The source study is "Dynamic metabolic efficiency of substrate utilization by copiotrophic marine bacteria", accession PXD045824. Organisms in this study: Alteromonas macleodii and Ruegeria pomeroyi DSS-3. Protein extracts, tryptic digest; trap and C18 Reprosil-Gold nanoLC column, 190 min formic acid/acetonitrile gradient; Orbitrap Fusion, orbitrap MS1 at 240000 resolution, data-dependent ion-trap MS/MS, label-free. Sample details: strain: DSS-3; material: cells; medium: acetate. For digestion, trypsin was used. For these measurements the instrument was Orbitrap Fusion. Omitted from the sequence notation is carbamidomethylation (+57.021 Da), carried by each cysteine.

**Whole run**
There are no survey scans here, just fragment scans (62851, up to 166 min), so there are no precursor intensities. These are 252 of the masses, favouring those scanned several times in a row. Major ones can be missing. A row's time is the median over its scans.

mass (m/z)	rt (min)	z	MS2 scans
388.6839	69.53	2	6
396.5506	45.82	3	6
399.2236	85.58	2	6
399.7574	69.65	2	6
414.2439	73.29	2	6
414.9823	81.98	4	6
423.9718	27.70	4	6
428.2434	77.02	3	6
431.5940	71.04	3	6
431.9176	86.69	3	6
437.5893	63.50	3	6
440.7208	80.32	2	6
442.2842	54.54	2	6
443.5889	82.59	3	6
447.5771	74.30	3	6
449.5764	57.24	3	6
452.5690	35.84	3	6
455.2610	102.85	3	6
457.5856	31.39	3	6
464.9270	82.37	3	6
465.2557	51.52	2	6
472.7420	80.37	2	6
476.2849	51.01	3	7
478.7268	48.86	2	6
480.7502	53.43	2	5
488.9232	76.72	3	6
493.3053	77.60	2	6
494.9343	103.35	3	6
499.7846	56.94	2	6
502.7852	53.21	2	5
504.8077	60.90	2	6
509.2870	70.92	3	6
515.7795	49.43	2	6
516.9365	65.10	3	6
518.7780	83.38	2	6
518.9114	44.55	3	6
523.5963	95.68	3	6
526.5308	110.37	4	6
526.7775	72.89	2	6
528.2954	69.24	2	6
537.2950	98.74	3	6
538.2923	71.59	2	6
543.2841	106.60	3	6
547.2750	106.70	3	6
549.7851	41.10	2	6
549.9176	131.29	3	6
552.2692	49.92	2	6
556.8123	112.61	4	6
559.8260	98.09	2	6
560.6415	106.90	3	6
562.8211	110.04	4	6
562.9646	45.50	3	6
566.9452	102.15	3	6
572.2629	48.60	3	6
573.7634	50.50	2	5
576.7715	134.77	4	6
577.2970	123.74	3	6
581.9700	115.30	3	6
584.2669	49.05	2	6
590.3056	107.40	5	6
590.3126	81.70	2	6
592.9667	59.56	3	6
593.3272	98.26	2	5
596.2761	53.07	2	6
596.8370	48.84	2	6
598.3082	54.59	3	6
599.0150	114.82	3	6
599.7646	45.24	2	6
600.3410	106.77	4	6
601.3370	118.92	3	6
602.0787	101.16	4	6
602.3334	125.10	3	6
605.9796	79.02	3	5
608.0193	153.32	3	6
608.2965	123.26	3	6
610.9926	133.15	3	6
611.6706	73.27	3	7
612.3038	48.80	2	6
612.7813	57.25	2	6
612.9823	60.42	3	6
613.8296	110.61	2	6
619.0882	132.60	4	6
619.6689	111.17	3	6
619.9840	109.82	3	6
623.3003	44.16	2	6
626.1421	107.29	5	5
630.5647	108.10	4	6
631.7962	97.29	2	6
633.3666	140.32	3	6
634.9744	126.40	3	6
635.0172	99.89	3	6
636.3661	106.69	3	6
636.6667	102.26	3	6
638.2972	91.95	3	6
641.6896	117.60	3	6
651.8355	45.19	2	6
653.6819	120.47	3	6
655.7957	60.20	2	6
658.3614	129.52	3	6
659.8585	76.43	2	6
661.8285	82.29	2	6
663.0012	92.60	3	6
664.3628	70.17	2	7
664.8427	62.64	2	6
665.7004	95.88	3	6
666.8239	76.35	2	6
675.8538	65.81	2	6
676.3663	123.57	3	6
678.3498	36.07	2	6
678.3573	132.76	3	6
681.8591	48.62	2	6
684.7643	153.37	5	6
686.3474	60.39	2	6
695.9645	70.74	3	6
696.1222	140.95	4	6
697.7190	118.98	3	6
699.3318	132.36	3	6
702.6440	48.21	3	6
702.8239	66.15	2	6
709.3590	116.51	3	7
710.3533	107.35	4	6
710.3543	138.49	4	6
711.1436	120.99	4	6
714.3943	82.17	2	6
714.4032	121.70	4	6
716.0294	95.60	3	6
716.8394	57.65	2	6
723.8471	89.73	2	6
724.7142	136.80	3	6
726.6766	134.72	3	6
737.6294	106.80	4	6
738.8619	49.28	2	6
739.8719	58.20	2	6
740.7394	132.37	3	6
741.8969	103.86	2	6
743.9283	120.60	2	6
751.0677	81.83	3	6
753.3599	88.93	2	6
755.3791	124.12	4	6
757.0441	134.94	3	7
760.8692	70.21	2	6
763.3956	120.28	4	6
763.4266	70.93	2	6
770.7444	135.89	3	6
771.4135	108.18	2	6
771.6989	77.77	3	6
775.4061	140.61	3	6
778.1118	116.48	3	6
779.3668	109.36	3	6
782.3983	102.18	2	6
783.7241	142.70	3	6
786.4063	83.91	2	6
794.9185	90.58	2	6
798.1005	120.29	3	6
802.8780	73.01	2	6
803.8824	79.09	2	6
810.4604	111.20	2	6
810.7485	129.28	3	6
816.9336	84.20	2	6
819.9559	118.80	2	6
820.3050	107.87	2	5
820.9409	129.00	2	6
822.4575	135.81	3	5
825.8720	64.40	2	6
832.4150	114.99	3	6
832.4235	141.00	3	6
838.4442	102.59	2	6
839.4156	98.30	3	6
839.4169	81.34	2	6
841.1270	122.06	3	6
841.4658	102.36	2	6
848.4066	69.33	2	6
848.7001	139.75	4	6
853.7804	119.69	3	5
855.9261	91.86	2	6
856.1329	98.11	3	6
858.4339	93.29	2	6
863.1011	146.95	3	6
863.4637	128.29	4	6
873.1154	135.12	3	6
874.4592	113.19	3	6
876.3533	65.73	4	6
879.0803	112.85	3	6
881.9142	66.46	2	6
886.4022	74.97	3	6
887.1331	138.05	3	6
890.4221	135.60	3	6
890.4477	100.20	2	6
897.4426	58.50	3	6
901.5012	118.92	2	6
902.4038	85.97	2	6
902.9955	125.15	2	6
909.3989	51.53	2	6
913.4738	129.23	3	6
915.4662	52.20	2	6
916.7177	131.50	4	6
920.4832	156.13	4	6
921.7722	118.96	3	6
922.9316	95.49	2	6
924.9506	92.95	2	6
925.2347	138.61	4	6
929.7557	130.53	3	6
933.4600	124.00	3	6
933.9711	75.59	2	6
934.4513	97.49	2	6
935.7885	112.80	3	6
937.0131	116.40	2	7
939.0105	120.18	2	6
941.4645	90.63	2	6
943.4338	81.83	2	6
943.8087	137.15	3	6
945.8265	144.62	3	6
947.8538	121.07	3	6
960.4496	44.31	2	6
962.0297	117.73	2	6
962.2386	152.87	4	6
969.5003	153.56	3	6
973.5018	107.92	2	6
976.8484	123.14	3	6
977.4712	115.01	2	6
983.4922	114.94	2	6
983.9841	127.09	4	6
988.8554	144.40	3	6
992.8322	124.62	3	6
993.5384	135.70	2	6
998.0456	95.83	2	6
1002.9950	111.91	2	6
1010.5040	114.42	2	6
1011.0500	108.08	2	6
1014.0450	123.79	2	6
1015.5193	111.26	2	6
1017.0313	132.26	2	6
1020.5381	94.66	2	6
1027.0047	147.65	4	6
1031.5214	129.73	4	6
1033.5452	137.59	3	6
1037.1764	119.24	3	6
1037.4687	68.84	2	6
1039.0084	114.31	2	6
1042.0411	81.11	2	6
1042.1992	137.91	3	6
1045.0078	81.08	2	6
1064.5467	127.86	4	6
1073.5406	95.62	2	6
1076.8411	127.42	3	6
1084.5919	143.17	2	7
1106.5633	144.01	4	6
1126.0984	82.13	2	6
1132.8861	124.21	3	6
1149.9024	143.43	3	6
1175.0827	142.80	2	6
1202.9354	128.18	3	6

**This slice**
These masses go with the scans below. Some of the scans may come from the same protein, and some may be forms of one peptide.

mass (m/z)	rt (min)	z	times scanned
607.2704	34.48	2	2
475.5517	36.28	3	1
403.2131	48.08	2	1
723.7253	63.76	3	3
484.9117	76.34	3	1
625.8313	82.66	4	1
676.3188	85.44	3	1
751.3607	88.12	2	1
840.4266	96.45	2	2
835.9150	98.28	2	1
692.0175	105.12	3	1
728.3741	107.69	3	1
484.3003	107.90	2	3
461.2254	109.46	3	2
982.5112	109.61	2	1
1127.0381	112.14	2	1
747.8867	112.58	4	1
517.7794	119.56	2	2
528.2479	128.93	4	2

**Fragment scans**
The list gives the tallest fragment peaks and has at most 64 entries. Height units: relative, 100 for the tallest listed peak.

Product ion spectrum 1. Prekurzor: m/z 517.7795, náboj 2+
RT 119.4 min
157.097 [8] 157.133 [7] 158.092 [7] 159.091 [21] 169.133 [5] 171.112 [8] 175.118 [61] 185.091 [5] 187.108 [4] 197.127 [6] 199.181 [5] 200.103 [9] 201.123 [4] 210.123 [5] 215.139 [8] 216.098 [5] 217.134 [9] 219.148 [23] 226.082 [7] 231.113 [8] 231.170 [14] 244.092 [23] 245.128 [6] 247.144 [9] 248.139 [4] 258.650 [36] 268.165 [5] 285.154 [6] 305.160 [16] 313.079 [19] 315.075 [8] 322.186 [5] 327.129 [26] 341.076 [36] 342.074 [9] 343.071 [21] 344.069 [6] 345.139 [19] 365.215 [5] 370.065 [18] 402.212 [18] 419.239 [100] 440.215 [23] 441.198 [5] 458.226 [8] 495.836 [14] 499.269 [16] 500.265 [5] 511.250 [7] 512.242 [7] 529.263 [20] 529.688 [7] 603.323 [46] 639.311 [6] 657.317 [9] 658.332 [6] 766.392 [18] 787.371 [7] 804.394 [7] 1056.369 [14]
Candidates:
  NETLAQFVI	0.99
What each peak is: y2 +VI 231.170; b2 +NE 244.092; b3 +T 345.139; b4 +L 458.226; b5 +A 529.263; b6 +Q 657.317; b7 +F 804.394; b2-H2O 226.082; b3-H2O 327.129; b4-H2O 440.215; b4-NH3 441.198; b5-H2O 511.250; b5-NH3 512.242; b6-H2O 639.311; b7-NH3 787.371; a2 216.098

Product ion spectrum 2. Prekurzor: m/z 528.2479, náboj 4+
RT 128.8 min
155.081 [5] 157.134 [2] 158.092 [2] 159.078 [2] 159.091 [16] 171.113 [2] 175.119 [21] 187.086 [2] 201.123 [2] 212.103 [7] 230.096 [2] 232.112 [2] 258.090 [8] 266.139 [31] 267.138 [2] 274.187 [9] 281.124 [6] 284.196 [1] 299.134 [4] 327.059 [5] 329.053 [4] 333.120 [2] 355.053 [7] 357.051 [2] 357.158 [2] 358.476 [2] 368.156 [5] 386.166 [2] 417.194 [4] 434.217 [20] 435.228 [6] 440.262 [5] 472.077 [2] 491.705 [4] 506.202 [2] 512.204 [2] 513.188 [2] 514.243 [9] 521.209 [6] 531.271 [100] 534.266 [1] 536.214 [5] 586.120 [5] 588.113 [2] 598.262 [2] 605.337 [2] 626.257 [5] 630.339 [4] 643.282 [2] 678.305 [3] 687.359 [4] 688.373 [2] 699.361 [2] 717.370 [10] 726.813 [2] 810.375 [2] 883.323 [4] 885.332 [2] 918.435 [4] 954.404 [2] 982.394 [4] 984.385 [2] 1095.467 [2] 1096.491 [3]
Candidates: unidentified

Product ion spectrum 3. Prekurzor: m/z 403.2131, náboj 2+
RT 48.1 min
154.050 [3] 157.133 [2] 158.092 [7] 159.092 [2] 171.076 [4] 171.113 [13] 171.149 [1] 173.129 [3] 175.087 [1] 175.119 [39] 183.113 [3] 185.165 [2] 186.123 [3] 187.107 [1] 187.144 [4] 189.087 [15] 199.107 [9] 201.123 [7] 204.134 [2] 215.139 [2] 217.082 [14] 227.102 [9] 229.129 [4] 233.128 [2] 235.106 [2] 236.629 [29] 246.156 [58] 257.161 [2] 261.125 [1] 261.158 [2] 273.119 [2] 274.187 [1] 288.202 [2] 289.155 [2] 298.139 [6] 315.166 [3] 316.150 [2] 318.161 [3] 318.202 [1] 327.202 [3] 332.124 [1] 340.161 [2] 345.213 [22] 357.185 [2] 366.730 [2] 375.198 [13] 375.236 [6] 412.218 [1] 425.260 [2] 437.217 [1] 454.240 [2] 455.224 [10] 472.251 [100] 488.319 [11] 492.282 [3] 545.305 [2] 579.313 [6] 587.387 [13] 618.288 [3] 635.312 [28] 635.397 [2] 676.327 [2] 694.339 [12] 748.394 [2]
Candidates:
  GLYPEAR	0.99
What each peak is: y1 +R 175.119; y2 +A 246.156; y3 +E 375.198; y4 +P 472.251; y4²⁺ 236.629; y5 +Y 635.312; y5²⁺ 318.161; y6 +L 748.394; b2 +GL 171.113; y1-NH3 158.092; y2-NH3 229.129; y3-H2O 357.185; y4-H2O 454.240; y4-NH3 455.224; y5-NH3 618.288; internal-PE-CO 199.107; internal-PE 227.102; internal-YP-CO 233.128; internal-YP 261.125; internal-PEA 298.139

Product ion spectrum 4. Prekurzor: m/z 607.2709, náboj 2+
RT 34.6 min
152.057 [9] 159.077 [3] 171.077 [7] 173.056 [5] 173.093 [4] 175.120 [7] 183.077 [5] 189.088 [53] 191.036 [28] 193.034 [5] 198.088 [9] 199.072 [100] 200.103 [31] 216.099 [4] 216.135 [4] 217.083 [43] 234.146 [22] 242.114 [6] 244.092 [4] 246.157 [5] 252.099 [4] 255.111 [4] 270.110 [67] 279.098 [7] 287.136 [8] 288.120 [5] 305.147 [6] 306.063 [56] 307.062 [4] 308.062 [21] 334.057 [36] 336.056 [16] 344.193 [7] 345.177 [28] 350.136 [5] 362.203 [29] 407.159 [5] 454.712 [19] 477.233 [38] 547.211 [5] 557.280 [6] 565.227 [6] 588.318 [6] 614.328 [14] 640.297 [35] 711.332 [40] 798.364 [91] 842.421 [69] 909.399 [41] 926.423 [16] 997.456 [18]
Candidates:
  DTAQSAYDQSK	0.99
What each peak is: y2 +SK 234.146; y3 +Q 362.203; y4 +D 477.233; y5 +Y 640.297; y6 +A 711.332; y7 +S 798.364; y8 +Q 926.423; y9 +A 997.456; b2 +DT 217.083; b3 +A 288.120; y2-H2O 216.135; y3-H2O 344.193; y3-NH3 345.177; y8-NH3 909.399; y8-H2O²⁺ 454.712; b2-H2O 199.072; b3-H2O 270.110; a2 189.088; internal-SA 159.077; internal-TA 173.093; internal-QS-H2O 198.088; internal-AQ 200.103; internal-QS 216.099; internal-DQ 244.092; internal-YD 279.098; internal-AQS 287.136; internal-AYD 350.136; internal-YDQ 407.159

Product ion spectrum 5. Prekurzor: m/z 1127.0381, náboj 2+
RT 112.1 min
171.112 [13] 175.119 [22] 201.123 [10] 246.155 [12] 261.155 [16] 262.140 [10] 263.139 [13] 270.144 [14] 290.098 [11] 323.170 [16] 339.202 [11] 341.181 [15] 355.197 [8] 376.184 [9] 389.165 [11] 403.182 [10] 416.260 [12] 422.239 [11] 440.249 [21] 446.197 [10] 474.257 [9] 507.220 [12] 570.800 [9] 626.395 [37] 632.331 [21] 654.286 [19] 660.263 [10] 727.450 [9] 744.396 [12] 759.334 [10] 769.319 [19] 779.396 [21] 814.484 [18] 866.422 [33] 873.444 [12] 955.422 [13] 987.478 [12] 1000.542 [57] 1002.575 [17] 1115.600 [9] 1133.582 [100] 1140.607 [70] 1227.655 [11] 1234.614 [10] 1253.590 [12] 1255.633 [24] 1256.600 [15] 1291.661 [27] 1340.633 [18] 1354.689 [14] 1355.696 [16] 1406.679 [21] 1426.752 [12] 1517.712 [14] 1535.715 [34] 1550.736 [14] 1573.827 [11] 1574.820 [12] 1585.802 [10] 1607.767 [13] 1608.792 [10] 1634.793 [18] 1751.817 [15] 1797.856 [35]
Candidates:
  ISSDVGSGPLSLNASVDFMDNK	0.99
What each peak is: y2 +NK 261.155; y3 +D 376.184; y4 +M 507.220; y5 +F 654.286; y6 +D 769.319; y8 +SV 955.422; y11 +LNA 1253.590; y12 +S 1340.633; y14 +PL 1550.736; y15 +G 1607.767; y17 +GS 1751.817; b2 +IS 201.123; b4 +SD 403.182; b3-H2O 270.144

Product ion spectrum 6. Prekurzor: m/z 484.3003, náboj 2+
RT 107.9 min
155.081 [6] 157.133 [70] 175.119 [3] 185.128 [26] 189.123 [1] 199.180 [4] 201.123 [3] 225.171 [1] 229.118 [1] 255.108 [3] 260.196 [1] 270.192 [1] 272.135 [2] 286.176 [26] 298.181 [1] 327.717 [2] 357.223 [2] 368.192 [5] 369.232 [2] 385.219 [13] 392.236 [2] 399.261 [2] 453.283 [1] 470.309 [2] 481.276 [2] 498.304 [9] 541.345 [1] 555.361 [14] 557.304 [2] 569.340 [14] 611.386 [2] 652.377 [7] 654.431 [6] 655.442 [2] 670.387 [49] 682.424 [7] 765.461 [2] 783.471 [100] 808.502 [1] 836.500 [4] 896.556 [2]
Candidates:
  ALLDRLPGL	0.99
What each peak is: y2 +GL 189.123; y3 +P 286.176; y4 +L 399.261; y5 +R 555.361; y6 +D 670.387; y7 +L 783.471; y7²⁺ 392.236; y8 +L 896.556; b2 +AL 185.128; b5 +LDR 569.340; b6 +L 682.424; b8 +PG 836.500; y6-H2O 652.377; y7-H2O 765.461; a2 157.133; a5 541.345; a6 654.431; a8 808.502; internal-PG 155.081; internal-LD-CO 201.123; internal-LD 229.118; internal-RL 270.192; internal-DR 272.135; internal-LDR 385.219; internal-LLDR 498.304

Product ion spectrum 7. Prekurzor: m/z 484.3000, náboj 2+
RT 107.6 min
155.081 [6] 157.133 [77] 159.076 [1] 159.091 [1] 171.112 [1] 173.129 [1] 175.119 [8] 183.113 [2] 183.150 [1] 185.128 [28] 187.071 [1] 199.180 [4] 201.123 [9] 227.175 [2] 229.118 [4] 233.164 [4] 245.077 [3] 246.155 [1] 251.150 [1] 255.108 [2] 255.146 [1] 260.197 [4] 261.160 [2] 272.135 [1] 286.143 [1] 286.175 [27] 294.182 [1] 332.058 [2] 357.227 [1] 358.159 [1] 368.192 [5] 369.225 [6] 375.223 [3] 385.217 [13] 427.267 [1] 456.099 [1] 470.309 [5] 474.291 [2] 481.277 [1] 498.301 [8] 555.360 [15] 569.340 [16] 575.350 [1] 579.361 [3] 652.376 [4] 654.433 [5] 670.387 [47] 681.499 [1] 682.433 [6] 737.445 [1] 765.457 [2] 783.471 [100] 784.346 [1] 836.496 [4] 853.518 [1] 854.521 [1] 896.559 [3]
Same precursor as scan 6 and at about the same time. Shared peaks include that scan's b2, b5, b8, y3, y5, y6, y7 and y8.
Candidates:
  ALLDRLPGL	0.99
What each peak is: y3 +PGL 286.175; y5 +RL 555.360; y6 +D 670.387; y7 +L 783.471; y8 +L 896.559; b2 +AL 185.128; b5 +LDR 569.340; b8 +LPG 836.496; y2-H2O 171.112; y6-H2O 652.376; y7-H2O 765.457; a2 157.133; internal-PG 155.081; internal-LL-CO 199.180; internal-LD-CO 201.123; internal-LL 227.175; internal-LD 229.118; internal-DR 272.135; internal-LDR 385.217; internal-LLDR 498.301

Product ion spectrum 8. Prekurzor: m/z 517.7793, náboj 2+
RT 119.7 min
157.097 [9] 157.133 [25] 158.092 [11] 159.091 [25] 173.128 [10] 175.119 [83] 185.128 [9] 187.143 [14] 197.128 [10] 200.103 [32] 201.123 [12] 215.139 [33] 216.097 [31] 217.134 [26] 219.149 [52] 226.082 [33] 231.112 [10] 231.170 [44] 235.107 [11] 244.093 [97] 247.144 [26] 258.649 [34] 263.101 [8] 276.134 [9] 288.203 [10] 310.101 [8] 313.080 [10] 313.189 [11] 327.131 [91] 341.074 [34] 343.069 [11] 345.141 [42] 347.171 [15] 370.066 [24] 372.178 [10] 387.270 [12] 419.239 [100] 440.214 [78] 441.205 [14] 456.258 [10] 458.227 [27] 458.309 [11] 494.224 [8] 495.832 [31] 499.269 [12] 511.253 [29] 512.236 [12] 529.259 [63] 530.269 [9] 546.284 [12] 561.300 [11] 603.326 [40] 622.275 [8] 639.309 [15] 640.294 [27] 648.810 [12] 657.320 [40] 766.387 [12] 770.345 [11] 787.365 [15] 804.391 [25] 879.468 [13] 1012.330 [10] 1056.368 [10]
The same precursor as scan 1 and at about the same time. Shared peaks include that scan's b2, b3, b4, b5, b6, b7 and y2.
Candidates:
  NETLAQFVI	0.99
What each peak is: y2 +VI 231.170; b2 +NE 244.093; b3 +T 345.141; b4 +L 458.227; b5 +A 529.259; b6 +Q 657.320; b7 +F 804.391; b2-H2O 226.082; b3-H2O 327.131; b4-H2O 440.214; b4-NH3 441.205; b5-H2O 511.253; b5-NH3 512.236; b6-H2O 639.309; b6-NH3 640.294; b7-NH3 787.365; a2 216.097; internal-LA-CO 157.133; internal-LA 185.128; internal-TL-CO 187.143; internal-TL-H2O 197.128; internal-AQ 200.103; internal-TL 215.139; internal-FV-CO 219.149; internal-FV 247.144; internal-QF 276.134; internal-LAQ 313.189; internal-AQF 347.171

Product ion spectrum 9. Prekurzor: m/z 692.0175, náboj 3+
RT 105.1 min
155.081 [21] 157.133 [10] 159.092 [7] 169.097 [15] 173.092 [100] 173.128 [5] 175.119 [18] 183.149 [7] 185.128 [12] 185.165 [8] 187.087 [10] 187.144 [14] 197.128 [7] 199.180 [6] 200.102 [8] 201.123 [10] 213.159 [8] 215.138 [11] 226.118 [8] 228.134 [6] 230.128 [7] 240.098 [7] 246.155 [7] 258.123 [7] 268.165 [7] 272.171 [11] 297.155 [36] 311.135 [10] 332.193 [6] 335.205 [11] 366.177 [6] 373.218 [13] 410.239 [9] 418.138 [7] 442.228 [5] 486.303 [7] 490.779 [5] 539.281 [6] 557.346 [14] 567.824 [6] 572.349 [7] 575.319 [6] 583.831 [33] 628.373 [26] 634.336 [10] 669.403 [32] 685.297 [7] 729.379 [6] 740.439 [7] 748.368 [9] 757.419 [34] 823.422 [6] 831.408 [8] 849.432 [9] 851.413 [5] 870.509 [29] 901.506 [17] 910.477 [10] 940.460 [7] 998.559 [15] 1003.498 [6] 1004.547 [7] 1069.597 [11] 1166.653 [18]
Candidates:
  GPLCAADLAALPLHSAQNTPG	0.90
What each peak is: y2 +PG 173.092; b2 +GP 155.081; b3 +L 268.165; b7 685.297; b10 +LAA 940.460; y10-H2O 1003.498; b9-H2O 851.413
Apparently also in the isolation window: LTPAQLEAAITPR (2+, m/z 690.89): y1 175.119; b2 215.138; y2 272.171; y3 373.218; y4 486.303; y6 628.373; y7 757.419; y8 870.509; y9 998.559; y10 1069.597; y11 1166.653

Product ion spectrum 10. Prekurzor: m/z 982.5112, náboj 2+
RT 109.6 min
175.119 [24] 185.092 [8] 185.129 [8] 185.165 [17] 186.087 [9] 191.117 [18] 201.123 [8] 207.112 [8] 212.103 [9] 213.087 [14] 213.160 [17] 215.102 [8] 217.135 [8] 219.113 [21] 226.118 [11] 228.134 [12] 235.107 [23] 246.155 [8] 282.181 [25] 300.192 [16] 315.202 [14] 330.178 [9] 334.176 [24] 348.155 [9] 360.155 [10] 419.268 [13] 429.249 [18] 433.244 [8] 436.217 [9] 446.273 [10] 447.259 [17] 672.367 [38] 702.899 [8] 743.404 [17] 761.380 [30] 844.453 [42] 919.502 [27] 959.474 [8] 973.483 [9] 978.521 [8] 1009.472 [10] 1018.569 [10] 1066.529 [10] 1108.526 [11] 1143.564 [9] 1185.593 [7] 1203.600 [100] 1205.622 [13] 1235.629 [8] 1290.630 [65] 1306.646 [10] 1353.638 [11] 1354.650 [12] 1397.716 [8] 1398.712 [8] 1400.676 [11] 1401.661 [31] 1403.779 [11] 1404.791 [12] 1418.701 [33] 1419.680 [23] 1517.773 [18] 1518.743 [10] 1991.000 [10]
Candidates:
  VLSFVQSPFDTAPETAVR	0.99
What each peak is: y1 +R 175.119; y4 +TAV 446.273; y6 +PE 672.367; y7 +A 743.404; y8 +T 844.453; y9 +D 959.474; y11 +PF 1203.600; y12 +S 1290.630; y13 +Q 1418.701; b2 +VL 213.160; b3 +S 300.192; b4 +F 447.259; b14 1518.743; y11-H2O 1185.593; y13-H2O 1400.676; y13-NH3 1401.661; b3-H2O 282.181; b4-H2O 429.249; a2 185.165; a4 419.268; internal-SP 185.092; internal-LS 201.123; internal-SF-CO 207.112; internal-VQ 228.134; internal-SF 235.107; internal-SFV 334.176; internal-PFD 360.155

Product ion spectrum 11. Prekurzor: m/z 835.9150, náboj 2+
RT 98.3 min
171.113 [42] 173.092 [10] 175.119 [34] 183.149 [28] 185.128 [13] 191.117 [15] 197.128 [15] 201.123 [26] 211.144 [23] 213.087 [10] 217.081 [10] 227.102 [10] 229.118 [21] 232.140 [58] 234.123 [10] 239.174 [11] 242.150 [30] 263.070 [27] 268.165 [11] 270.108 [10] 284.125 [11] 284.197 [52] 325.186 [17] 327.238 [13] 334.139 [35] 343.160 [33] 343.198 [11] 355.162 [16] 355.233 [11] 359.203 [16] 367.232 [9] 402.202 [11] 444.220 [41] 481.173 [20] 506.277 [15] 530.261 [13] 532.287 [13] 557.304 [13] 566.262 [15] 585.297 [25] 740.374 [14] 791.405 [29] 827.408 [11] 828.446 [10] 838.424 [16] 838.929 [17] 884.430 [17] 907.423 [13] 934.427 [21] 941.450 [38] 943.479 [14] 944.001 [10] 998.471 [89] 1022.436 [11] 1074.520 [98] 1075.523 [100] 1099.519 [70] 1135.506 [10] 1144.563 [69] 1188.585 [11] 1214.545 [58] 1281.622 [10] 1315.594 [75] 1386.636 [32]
Candidates:
  IGLATDTGGGSSFSMLR with an M+1 precursor	0.99
What each peak is: y1 +R 175.119; y4 +SML 506.277; y6 +SF 740.374; y7 +S 827.408; y8 +G 884.430; y9 +G 941.450; y10 +G 998.471; y11 +T 1099.519; y12 +D 1214.545; y13 +T 1315.594; y14 +A 1386.636; b2 +IG 171.113; b3 +L 284.197; b4 +A 355.233; a4 327.238; internal-GLA 242.150; internal-GLAT 343.198

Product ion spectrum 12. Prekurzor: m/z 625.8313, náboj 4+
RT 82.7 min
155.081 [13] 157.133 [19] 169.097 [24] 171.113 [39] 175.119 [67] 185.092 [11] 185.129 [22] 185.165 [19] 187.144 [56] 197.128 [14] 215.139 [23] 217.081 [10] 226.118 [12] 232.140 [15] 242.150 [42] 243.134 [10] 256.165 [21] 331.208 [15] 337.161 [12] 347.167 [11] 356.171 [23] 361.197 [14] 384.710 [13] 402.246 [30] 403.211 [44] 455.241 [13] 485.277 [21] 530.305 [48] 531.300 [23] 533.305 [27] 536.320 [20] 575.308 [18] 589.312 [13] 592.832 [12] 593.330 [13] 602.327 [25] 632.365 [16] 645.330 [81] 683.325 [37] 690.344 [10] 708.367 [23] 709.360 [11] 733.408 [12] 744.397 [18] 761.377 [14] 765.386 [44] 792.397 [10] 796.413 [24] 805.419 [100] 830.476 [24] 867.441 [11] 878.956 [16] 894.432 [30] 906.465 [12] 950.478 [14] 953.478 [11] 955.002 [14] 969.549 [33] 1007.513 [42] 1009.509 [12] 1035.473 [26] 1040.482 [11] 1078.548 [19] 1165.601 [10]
Candidates:
  AALAAGHPVKLDHVDNFVDGAAVGR	0.90
What each peak is: y1 +R 175.119; y2 +G 232.140; y3 +V 331.208; y4 +A 402.246; y6 +GA 530.305; y7 +D 645.330; y8 +V 744.397; y17²⁺ 906.465; y18²⁺ +P 955.002; b3 +AAL 256.165; b16²⁺ 805.419; b17²⁺ +F 878.956; y21-H2O²⁺ 1078.548; b16-H2O²⁺ 796.413; internal-AAV 242.150; internal-AAGH 337.161
Apparently also in the isolation window: AFHVGGNIATTPGDVVYR (3+, m/z 625.32): b3 356.171; b4 455.241; y4 536.320; b7 683.325; y6 708.367; b9 867.441; y9 1007.513

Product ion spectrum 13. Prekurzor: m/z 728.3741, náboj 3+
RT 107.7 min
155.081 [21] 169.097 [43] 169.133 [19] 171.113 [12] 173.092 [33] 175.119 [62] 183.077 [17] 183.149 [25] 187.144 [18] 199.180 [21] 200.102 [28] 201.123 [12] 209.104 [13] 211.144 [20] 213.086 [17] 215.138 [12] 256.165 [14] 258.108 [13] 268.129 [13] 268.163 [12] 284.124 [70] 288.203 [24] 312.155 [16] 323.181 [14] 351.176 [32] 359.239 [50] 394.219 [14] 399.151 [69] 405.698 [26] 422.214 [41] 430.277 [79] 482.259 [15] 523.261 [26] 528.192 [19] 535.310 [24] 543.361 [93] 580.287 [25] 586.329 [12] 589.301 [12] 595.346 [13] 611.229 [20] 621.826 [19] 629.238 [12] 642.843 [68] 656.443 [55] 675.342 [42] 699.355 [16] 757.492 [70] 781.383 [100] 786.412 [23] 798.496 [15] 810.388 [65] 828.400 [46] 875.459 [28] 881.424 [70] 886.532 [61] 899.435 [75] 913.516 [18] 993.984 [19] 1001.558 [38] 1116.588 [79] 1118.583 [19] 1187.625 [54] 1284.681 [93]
Candidates:
  AAAHATGFTAPADDETLLAALR	0.99
What each peak is: y1 +R 175.119; y2 +L 288.203; y3 +A 359.239; y4 +A 430.277; y5 +L 543.361; y6 +L 656.443; y7 +T 757.492; y8 +E 886.532; y9 +D 1001.558; y10 +D 1116.588; y11 +A 1187.625; y12 +P 1284.681; y12²⁺ 642.843; b4 351.176; b5 +A 422.214; b6 +T 523.261; b7 +G 580.287; b9 +FT 828.400; b10 +A 899.435; b9-H2O 810.388; b9-H2O²⁺ 405.698; b10-H2O 881.424; a4 323.181; a5 394.219; internal-AT-H2O 155.081; internal-AP 169.097; internal-AT 173.092; internal-TL-CO 187.144; internal-AH 209.104; internal-TL 215.138; internal-LAA 256.165; internal-PAD 284.124; internal-PADD 399.151; internal-PADDE 528.192; internal-PADDET 629.238

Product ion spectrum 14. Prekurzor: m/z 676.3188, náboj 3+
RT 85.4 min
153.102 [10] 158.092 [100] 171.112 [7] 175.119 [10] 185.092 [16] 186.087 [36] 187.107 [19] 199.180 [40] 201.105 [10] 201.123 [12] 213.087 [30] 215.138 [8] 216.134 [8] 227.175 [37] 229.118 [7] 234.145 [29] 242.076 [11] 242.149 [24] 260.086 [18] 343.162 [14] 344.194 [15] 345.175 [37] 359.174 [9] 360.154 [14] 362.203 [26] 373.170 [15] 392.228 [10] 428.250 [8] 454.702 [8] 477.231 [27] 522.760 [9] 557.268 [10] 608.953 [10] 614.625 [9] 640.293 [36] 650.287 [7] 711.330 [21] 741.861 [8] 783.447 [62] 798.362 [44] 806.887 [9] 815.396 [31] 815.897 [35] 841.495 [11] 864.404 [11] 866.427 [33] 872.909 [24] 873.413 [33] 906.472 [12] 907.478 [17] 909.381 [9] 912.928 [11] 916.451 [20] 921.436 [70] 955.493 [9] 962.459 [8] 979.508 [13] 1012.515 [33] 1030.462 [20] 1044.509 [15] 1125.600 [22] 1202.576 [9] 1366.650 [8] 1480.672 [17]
Relative to scan 4, this peptide measures about 813.41 Da heavier. The peaks in common include scan 4's y2, y3, y4, y5, y6 and y7.
Candidates:
  NAPDFLRDTAQSAYDQSK	0.99
What each peak is: y2 +SK 234.145; y3 +Q 362.203; y4 +D 477.231; y5 +Y 640.293; y6 +A 711.330; y7 +S 798.362; y13²⁺ 741.861; y14²⁺ +F 815.396; y15²⁺ +D 872.909; y16²⁺ +P 921.436; y16³⁺ 614.625; b2 +NA 186.087; y2-H2O 216.134; y3-H2O 344.194; y3-NH3 345.175; y14-NH3²⁺ 806.887; y15-NH3²⁺ 864.404; y16-NH3²⁺ 912.928; a2 158.092; internal-PD-CO 185.092; internal-PD 213.087; internal-PDF 360.154; y14²⁺ M+1 815.897; y15²⁺ M+1 873.413
Apparently also in the isolation window: LLLGGDPAQVVNR (2+, m/z 676.39): y1 175.119; b2 227.175; y7 783.447; y9 955.493; y10 1012.515; y11 1125.600

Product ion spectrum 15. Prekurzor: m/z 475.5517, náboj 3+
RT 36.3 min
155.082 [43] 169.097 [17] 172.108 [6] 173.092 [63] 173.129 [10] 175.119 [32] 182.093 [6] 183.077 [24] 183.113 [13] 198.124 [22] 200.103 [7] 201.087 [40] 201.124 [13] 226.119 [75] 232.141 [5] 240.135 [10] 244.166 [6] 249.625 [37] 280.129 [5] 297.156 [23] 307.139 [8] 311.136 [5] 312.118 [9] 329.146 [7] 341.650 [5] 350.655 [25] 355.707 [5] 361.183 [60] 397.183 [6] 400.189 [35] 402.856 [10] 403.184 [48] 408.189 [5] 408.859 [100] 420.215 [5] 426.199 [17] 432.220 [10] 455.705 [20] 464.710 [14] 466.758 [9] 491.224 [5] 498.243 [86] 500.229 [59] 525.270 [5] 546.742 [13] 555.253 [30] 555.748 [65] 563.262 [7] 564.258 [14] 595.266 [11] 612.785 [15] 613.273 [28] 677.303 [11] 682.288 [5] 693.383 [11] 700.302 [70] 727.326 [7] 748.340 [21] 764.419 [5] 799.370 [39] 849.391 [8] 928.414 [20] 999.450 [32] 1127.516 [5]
Candidates:
  EAPQAEVSDHGER	0.99
What each peak is: y1 +R 175.119; y3 +GE 361.183; y4 +H 498.243; y4²⁺ 249.625; y5 +D 613.273; y5²⁺ 307.139; y6 +S 700.302; y6²⁺ 350.655; y7 +V 799.370; y7²⁺ 400.189; y8 +E 928.414; y8²⁺ 464.710; y9 +A 999.450; y9²⁺ 500.229; y10 +Q 1127.516; y10²⁺ 564.258; y11²⁺ +P 612.785; y11³⁺ 408.859; b2 +EA 201.087; b4 +PQ 426.199; y6-H2O 682.288; y6-H2O²⁺ 341.650; y8-H2O²⁺ 455.705; y9-H2O²⁺ 491.224; y10-H2O²⁺ 555.253; y10-NH3²⁺ 555.748; b2-H2O 183.077; b3-H2O 280.129; b4-H2O 408.189; a2 173.092; internal-AP 169.097; internal-QA-CO 172.108; internal-PQ-CO 198.124; internal-QA 200.103; internal-PQ 226.119; internal-APQ 297.156; internal-QAE-H2O 311.136; internal-QAE 329.146; internal-PQAEV 525.270
Apparently also in the isolation window: VTANMAEGR (2+, m/z 474.73): b2 201.124; y2 232.141; y4 432.220; y5 563.262; y6 677.303; y7 748.340; y8 849.391

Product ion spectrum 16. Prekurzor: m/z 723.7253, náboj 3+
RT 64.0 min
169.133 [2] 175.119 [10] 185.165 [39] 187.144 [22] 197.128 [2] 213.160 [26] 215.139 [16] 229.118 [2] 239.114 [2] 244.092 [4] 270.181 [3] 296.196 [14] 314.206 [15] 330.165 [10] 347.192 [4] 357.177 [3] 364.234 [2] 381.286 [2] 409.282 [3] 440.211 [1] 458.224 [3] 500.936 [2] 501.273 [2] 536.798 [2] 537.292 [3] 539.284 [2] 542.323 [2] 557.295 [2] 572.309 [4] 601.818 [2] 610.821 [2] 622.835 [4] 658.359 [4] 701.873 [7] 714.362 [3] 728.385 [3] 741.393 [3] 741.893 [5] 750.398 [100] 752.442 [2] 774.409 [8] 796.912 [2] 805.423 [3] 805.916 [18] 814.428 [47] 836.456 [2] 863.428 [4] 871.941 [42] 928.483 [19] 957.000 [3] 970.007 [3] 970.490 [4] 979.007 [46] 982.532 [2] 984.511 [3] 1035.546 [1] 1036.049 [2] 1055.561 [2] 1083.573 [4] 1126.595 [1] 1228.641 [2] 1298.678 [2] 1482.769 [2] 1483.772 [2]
Candidates: no reliable match

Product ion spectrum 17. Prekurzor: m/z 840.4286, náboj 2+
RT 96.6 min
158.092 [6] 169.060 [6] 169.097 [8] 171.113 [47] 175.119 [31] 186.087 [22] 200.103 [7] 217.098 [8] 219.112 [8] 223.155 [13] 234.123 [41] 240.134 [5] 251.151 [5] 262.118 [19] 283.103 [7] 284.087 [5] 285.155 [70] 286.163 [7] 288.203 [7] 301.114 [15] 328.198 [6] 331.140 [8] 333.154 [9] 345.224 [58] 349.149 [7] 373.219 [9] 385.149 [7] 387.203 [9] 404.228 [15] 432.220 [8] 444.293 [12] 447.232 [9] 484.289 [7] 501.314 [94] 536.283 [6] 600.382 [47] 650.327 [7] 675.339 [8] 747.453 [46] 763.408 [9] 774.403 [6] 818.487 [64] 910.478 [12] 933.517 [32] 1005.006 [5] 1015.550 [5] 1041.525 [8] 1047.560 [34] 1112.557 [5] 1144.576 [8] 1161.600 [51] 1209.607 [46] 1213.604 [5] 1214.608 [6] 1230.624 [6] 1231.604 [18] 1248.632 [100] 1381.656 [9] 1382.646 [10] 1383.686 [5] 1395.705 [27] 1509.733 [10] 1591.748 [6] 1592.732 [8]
Candidates:
  VANFSNNDAFVGVGLR	0.99
What each peak is: y1 +R 175.119; y2 +L 288.203; y3 +G 345.224; y4 +V 444.293; y5 +G 501.314; y6 +V 600.382; y7 +F 747.453; y8 +A 818.487; y9 +D 933.517; y10 +N 1047.560; y11 +N 1161.600; y12 +S 1248.632; y13 +F 1395.705; y14 +N 1509.733; b2 +VA 171.113; b3 +N 285.155; b4 +F 432.220; y1-NH3 158.092; y3-NH3 328.198; y5-NH3 484.289; y11-NH3 1144.576; y12-H2O 1230.624; y12-NH3 1231.604; a4 404.228; internal-AN 186.087; internal-AF 219.112; internal-NF-CO 234.123; internal-NF 262.118; internal-NDA 301.114; internal-NFS-H2O 331.140; internal-ANF 333.154; internal-NFS 349.149
Apparently also in the isolation window: VAQGDPAMFLNYPTR (2+, m/z 840.42): y3 373.219; y4 536.283; y5 650.327; y6 763.408; y7 910.478; y9 1112.557; y10 1209.607; y12 1381.656

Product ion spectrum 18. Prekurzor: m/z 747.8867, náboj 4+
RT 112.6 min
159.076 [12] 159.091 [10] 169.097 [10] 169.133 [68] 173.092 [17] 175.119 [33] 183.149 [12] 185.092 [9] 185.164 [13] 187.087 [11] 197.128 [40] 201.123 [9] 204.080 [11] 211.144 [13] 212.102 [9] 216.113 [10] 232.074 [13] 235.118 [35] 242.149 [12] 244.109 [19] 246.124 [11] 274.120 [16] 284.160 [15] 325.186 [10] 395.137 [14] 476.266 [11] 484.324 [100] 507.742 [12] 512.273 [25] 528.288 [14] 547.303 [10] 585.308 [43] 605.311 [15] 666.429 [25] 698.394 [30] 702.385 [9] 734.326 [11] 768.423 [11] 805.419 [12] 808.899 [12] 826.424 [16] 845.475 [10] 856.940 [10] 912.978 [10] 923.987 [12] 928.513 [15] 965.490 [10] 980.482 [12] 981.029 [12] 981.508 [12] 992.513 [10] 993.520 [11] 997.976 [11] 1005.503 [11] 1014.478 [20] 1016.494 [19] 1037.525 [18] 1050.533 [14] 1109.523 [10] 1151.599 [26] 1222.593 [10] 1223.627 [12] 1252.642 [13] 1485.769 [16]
Candidates: none found

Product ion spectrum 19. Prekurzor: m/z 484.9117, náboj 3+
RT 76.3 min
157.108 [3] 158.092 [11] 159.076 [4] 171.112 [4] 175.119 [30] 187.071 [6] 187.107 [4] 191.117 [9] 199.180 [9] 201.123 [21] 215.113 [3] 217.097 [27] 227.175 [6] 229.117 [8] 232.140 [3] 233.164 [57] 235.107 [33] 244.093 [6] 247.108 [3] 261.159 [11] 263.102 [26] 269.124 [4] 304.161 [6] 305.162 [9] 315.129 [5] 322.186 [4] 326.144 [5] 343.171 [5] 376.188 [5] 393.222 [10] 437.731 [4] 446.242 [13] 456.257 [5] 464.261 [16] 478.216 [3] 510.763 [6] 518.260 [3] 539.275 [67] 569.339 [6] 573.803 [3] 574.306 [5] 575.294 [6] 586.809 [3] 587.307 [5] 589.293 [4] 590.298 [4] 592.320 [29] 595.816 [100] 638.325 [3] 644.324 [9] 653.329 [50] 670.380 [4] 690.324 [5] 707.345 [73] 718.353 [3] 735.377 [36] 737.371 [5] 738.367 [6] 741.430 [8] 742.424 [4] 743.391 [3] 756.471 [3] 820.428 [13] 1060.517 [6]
Candidates:
  FDLGERPGTTFGR	0.99
What each peak is: y1 +R 175.119; y2 +G 232.140; y6 638.325; y7 +P 735.377; y8²⁺ +R 446.242; y9²⁺ +E 510.763; y10²⁺ +G 539.275; y11²⁺ +L 595.816; y12²⁺ +D 653.329; b2 +FD 263.102; b3 +L 376.188; b6 +GER 718.353; y1-H2O 157.108; y1-NH3 158.092; y2-NH3 215.113; y8-NH3²⁺ 437.731; y10-NH3 1060.517; y11-H2O²⁺ 586.809; y11-NH3²⁺ 587.307; y12-H2O²⁺ 644.324; a2 235.107; internal-GT 159.076; internal-LG 171.112; internal-GE 187.071; internal-DL-CO 201.123; internal-DL 229.117; internal-GER 343.171; internal-LGER 456.257
Apparently also in the isolation window: FLDQAAFR (2+, m/z 484.25): b2 261.159; y2 322.186; y3 393.222; y4 464.261; y5 592.320; y6 707.345; y7 820.428

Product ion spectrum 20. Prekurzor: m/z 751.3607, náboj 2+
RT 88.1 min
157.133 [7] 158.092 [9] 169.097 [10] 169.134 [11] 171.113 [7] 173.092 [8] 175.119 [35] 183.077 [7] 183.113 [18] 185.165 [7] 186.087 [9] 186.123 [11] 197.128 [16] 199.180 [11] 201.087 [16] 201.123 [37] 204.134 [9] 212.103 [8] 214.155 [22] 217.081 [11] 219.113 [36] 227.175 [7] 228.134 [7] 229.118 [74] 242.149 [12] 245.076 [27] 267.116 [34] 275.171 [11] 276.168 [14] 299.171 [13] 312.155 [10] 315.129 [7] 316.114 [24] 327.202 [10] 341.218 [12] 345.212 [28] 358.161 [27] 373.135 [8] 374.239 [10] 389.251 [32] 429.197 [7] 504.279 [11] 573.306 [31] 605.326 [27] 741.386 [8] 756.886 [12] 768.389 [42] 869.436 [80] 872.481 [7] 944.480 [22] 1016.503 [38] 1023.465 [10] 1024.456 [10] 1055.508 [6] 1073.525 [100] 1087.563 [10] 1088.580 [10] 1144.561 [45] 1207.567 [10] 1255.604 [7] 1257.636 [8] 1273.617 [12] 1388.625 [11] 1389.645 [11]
Candidates:
  LDEAGFTYTDITR	0.99
What each peak is: y1 +R 175.119; y2 +T 276.168; y3 +I 389.251; y4 +D 504.279; y5 +T 605.326; y6 +Y 768.389; y7 +T 869.436; y8 +F 1016.503; y9 +G 1073.525; y10 +A 1144.561; y12 +DE 1388.625; b2 +LD 229.118; b3 +E 358.161; b4 +A 429.197; y1-NH3 158.092; y9-H2O 1055.508; y11-H2O 1255.604; a2 201.123; internal-EA-CO 173.092; internal-EA-H2O 183.077; internal-EA 201.087; internal-TD 217.081; internal-DE 245.076; internal-DEA 316.114; internal-DEAG 373.135
Apparently also in the isolation window: QIAENAGVDGAVVAGK (2+, m/z 749.89): y2 204.134; b2 242.149; y3 275.171; y4 374.239; y10 872.481; y14 1257.636

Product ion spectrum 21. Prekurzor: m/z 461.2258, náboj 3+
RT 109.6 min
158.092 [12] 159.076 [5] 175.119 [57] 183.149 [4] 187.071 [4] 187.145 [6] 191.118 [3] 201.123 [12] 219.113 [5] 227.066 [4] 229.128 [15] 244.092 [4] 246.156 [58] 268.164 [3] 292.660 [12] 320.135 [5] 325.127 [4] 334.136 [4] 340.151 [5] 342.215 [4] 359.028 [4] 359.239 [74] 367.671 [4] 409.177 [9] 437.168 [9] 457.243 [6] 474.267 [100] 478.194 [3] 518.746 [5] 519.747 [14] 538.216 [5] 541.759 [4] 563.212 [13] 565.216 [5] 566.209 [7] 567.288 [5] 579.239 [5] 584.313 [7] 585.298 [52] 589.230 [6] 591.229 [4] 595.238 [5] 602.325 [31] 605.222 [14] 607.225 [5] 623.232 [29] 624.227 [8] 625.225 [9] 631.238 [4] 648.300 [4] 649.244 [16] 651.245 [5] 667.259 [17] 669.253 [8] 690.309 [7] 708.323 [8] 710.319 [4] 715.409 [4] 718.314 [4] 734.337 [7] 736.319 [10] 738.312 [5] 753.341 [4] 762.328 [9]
Candidates: none found

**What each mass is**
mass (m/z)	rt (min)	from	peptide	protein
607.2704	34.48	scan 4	DTAQSAYDQSK	Guanine deaminase (Q5LP92)
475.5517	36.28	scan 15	EAPQAEVSDHGER	Guanine deaminase (Q5LP92)
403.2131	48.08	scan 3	GLYPEAR	Guanine deaminase (Q5LP92)
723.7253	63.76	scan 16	not assigned	-
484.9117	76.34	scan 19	FDLGERPGTTFGR	Porin domain-containing protein (Q5LQ85)
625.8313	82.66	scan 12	AALAAGHPVKLDHVDNFVDGAAVGR	ilvA
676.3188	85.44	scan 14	NAPDFLRDTAQSAYDQSK	Guanine deaminase (Q5LP92)
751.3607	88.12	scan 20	LDEAGFTYTDITR	ilvA
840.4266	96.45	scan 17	VANFSNNDAFVGVGLR	Porin domain-containing protein (Q5LQ85)
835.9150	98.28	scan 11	IGLATDTGGGSSFSMLR with an M+1 precursor	Guanine deaminase (Q5LP92)
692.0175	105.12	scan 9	GPLCAADLAALPLHSAQNTPG	N-acetylmuramoyl-L-alanine amidase (Q5LP82)
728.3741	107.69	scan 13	AAAHATGFTAPADDETLLAALR	N-acetylmuramoyl-L-alanine amidase (Q5LP82)
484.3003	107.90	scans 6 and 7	ALLDRLPGL	Porin domain-containing protein (Q5LQ85)
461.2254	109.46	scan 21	not assigned	-
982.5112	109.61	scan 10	VLSFVQSPFDTAPETAVR	Guanine deaminase (Q5LP92)
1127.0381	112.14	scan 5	ISSDVGSGPLSLNASVDFMDNK	Porin domain-containing protein (Q5LQ85)
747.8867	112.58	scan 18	not assigned	-
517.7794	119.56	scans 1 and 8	NETLAQFVI	ilvA
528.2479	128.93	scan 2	not assigned	-

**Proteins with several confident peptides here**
- Scans 1, 8, 12 and 20: 3 peptides of L-threonine dehydratase (ilvA, Q5LWG1). These scans cover residues 210-234 and 387-408 of its 408 residues.
- Scans 3, 4, 10, 11, 14 and 15: 6 peptides of Guanine deaminase (SPO2956, Q5LP92). These scans cover residues 11-28, 52-64, 165-182, 242-248 and 314-330 of its 427 residues.
- Scans 5, 6, 7, 17 and 19: 4 peptides of Porin domain-containing protein (SPO2610, Q5LQ85). These scans cover residues 170-191, 224-252 and 254-262 of its 262 residues.
- Scans 9 and 13: 2 peptides of N-acetylmuramoyl-L-alanine amidase (SPO2967, Q5LP82). These scans cover residues 174-195 and 204-224 of its 224 residues.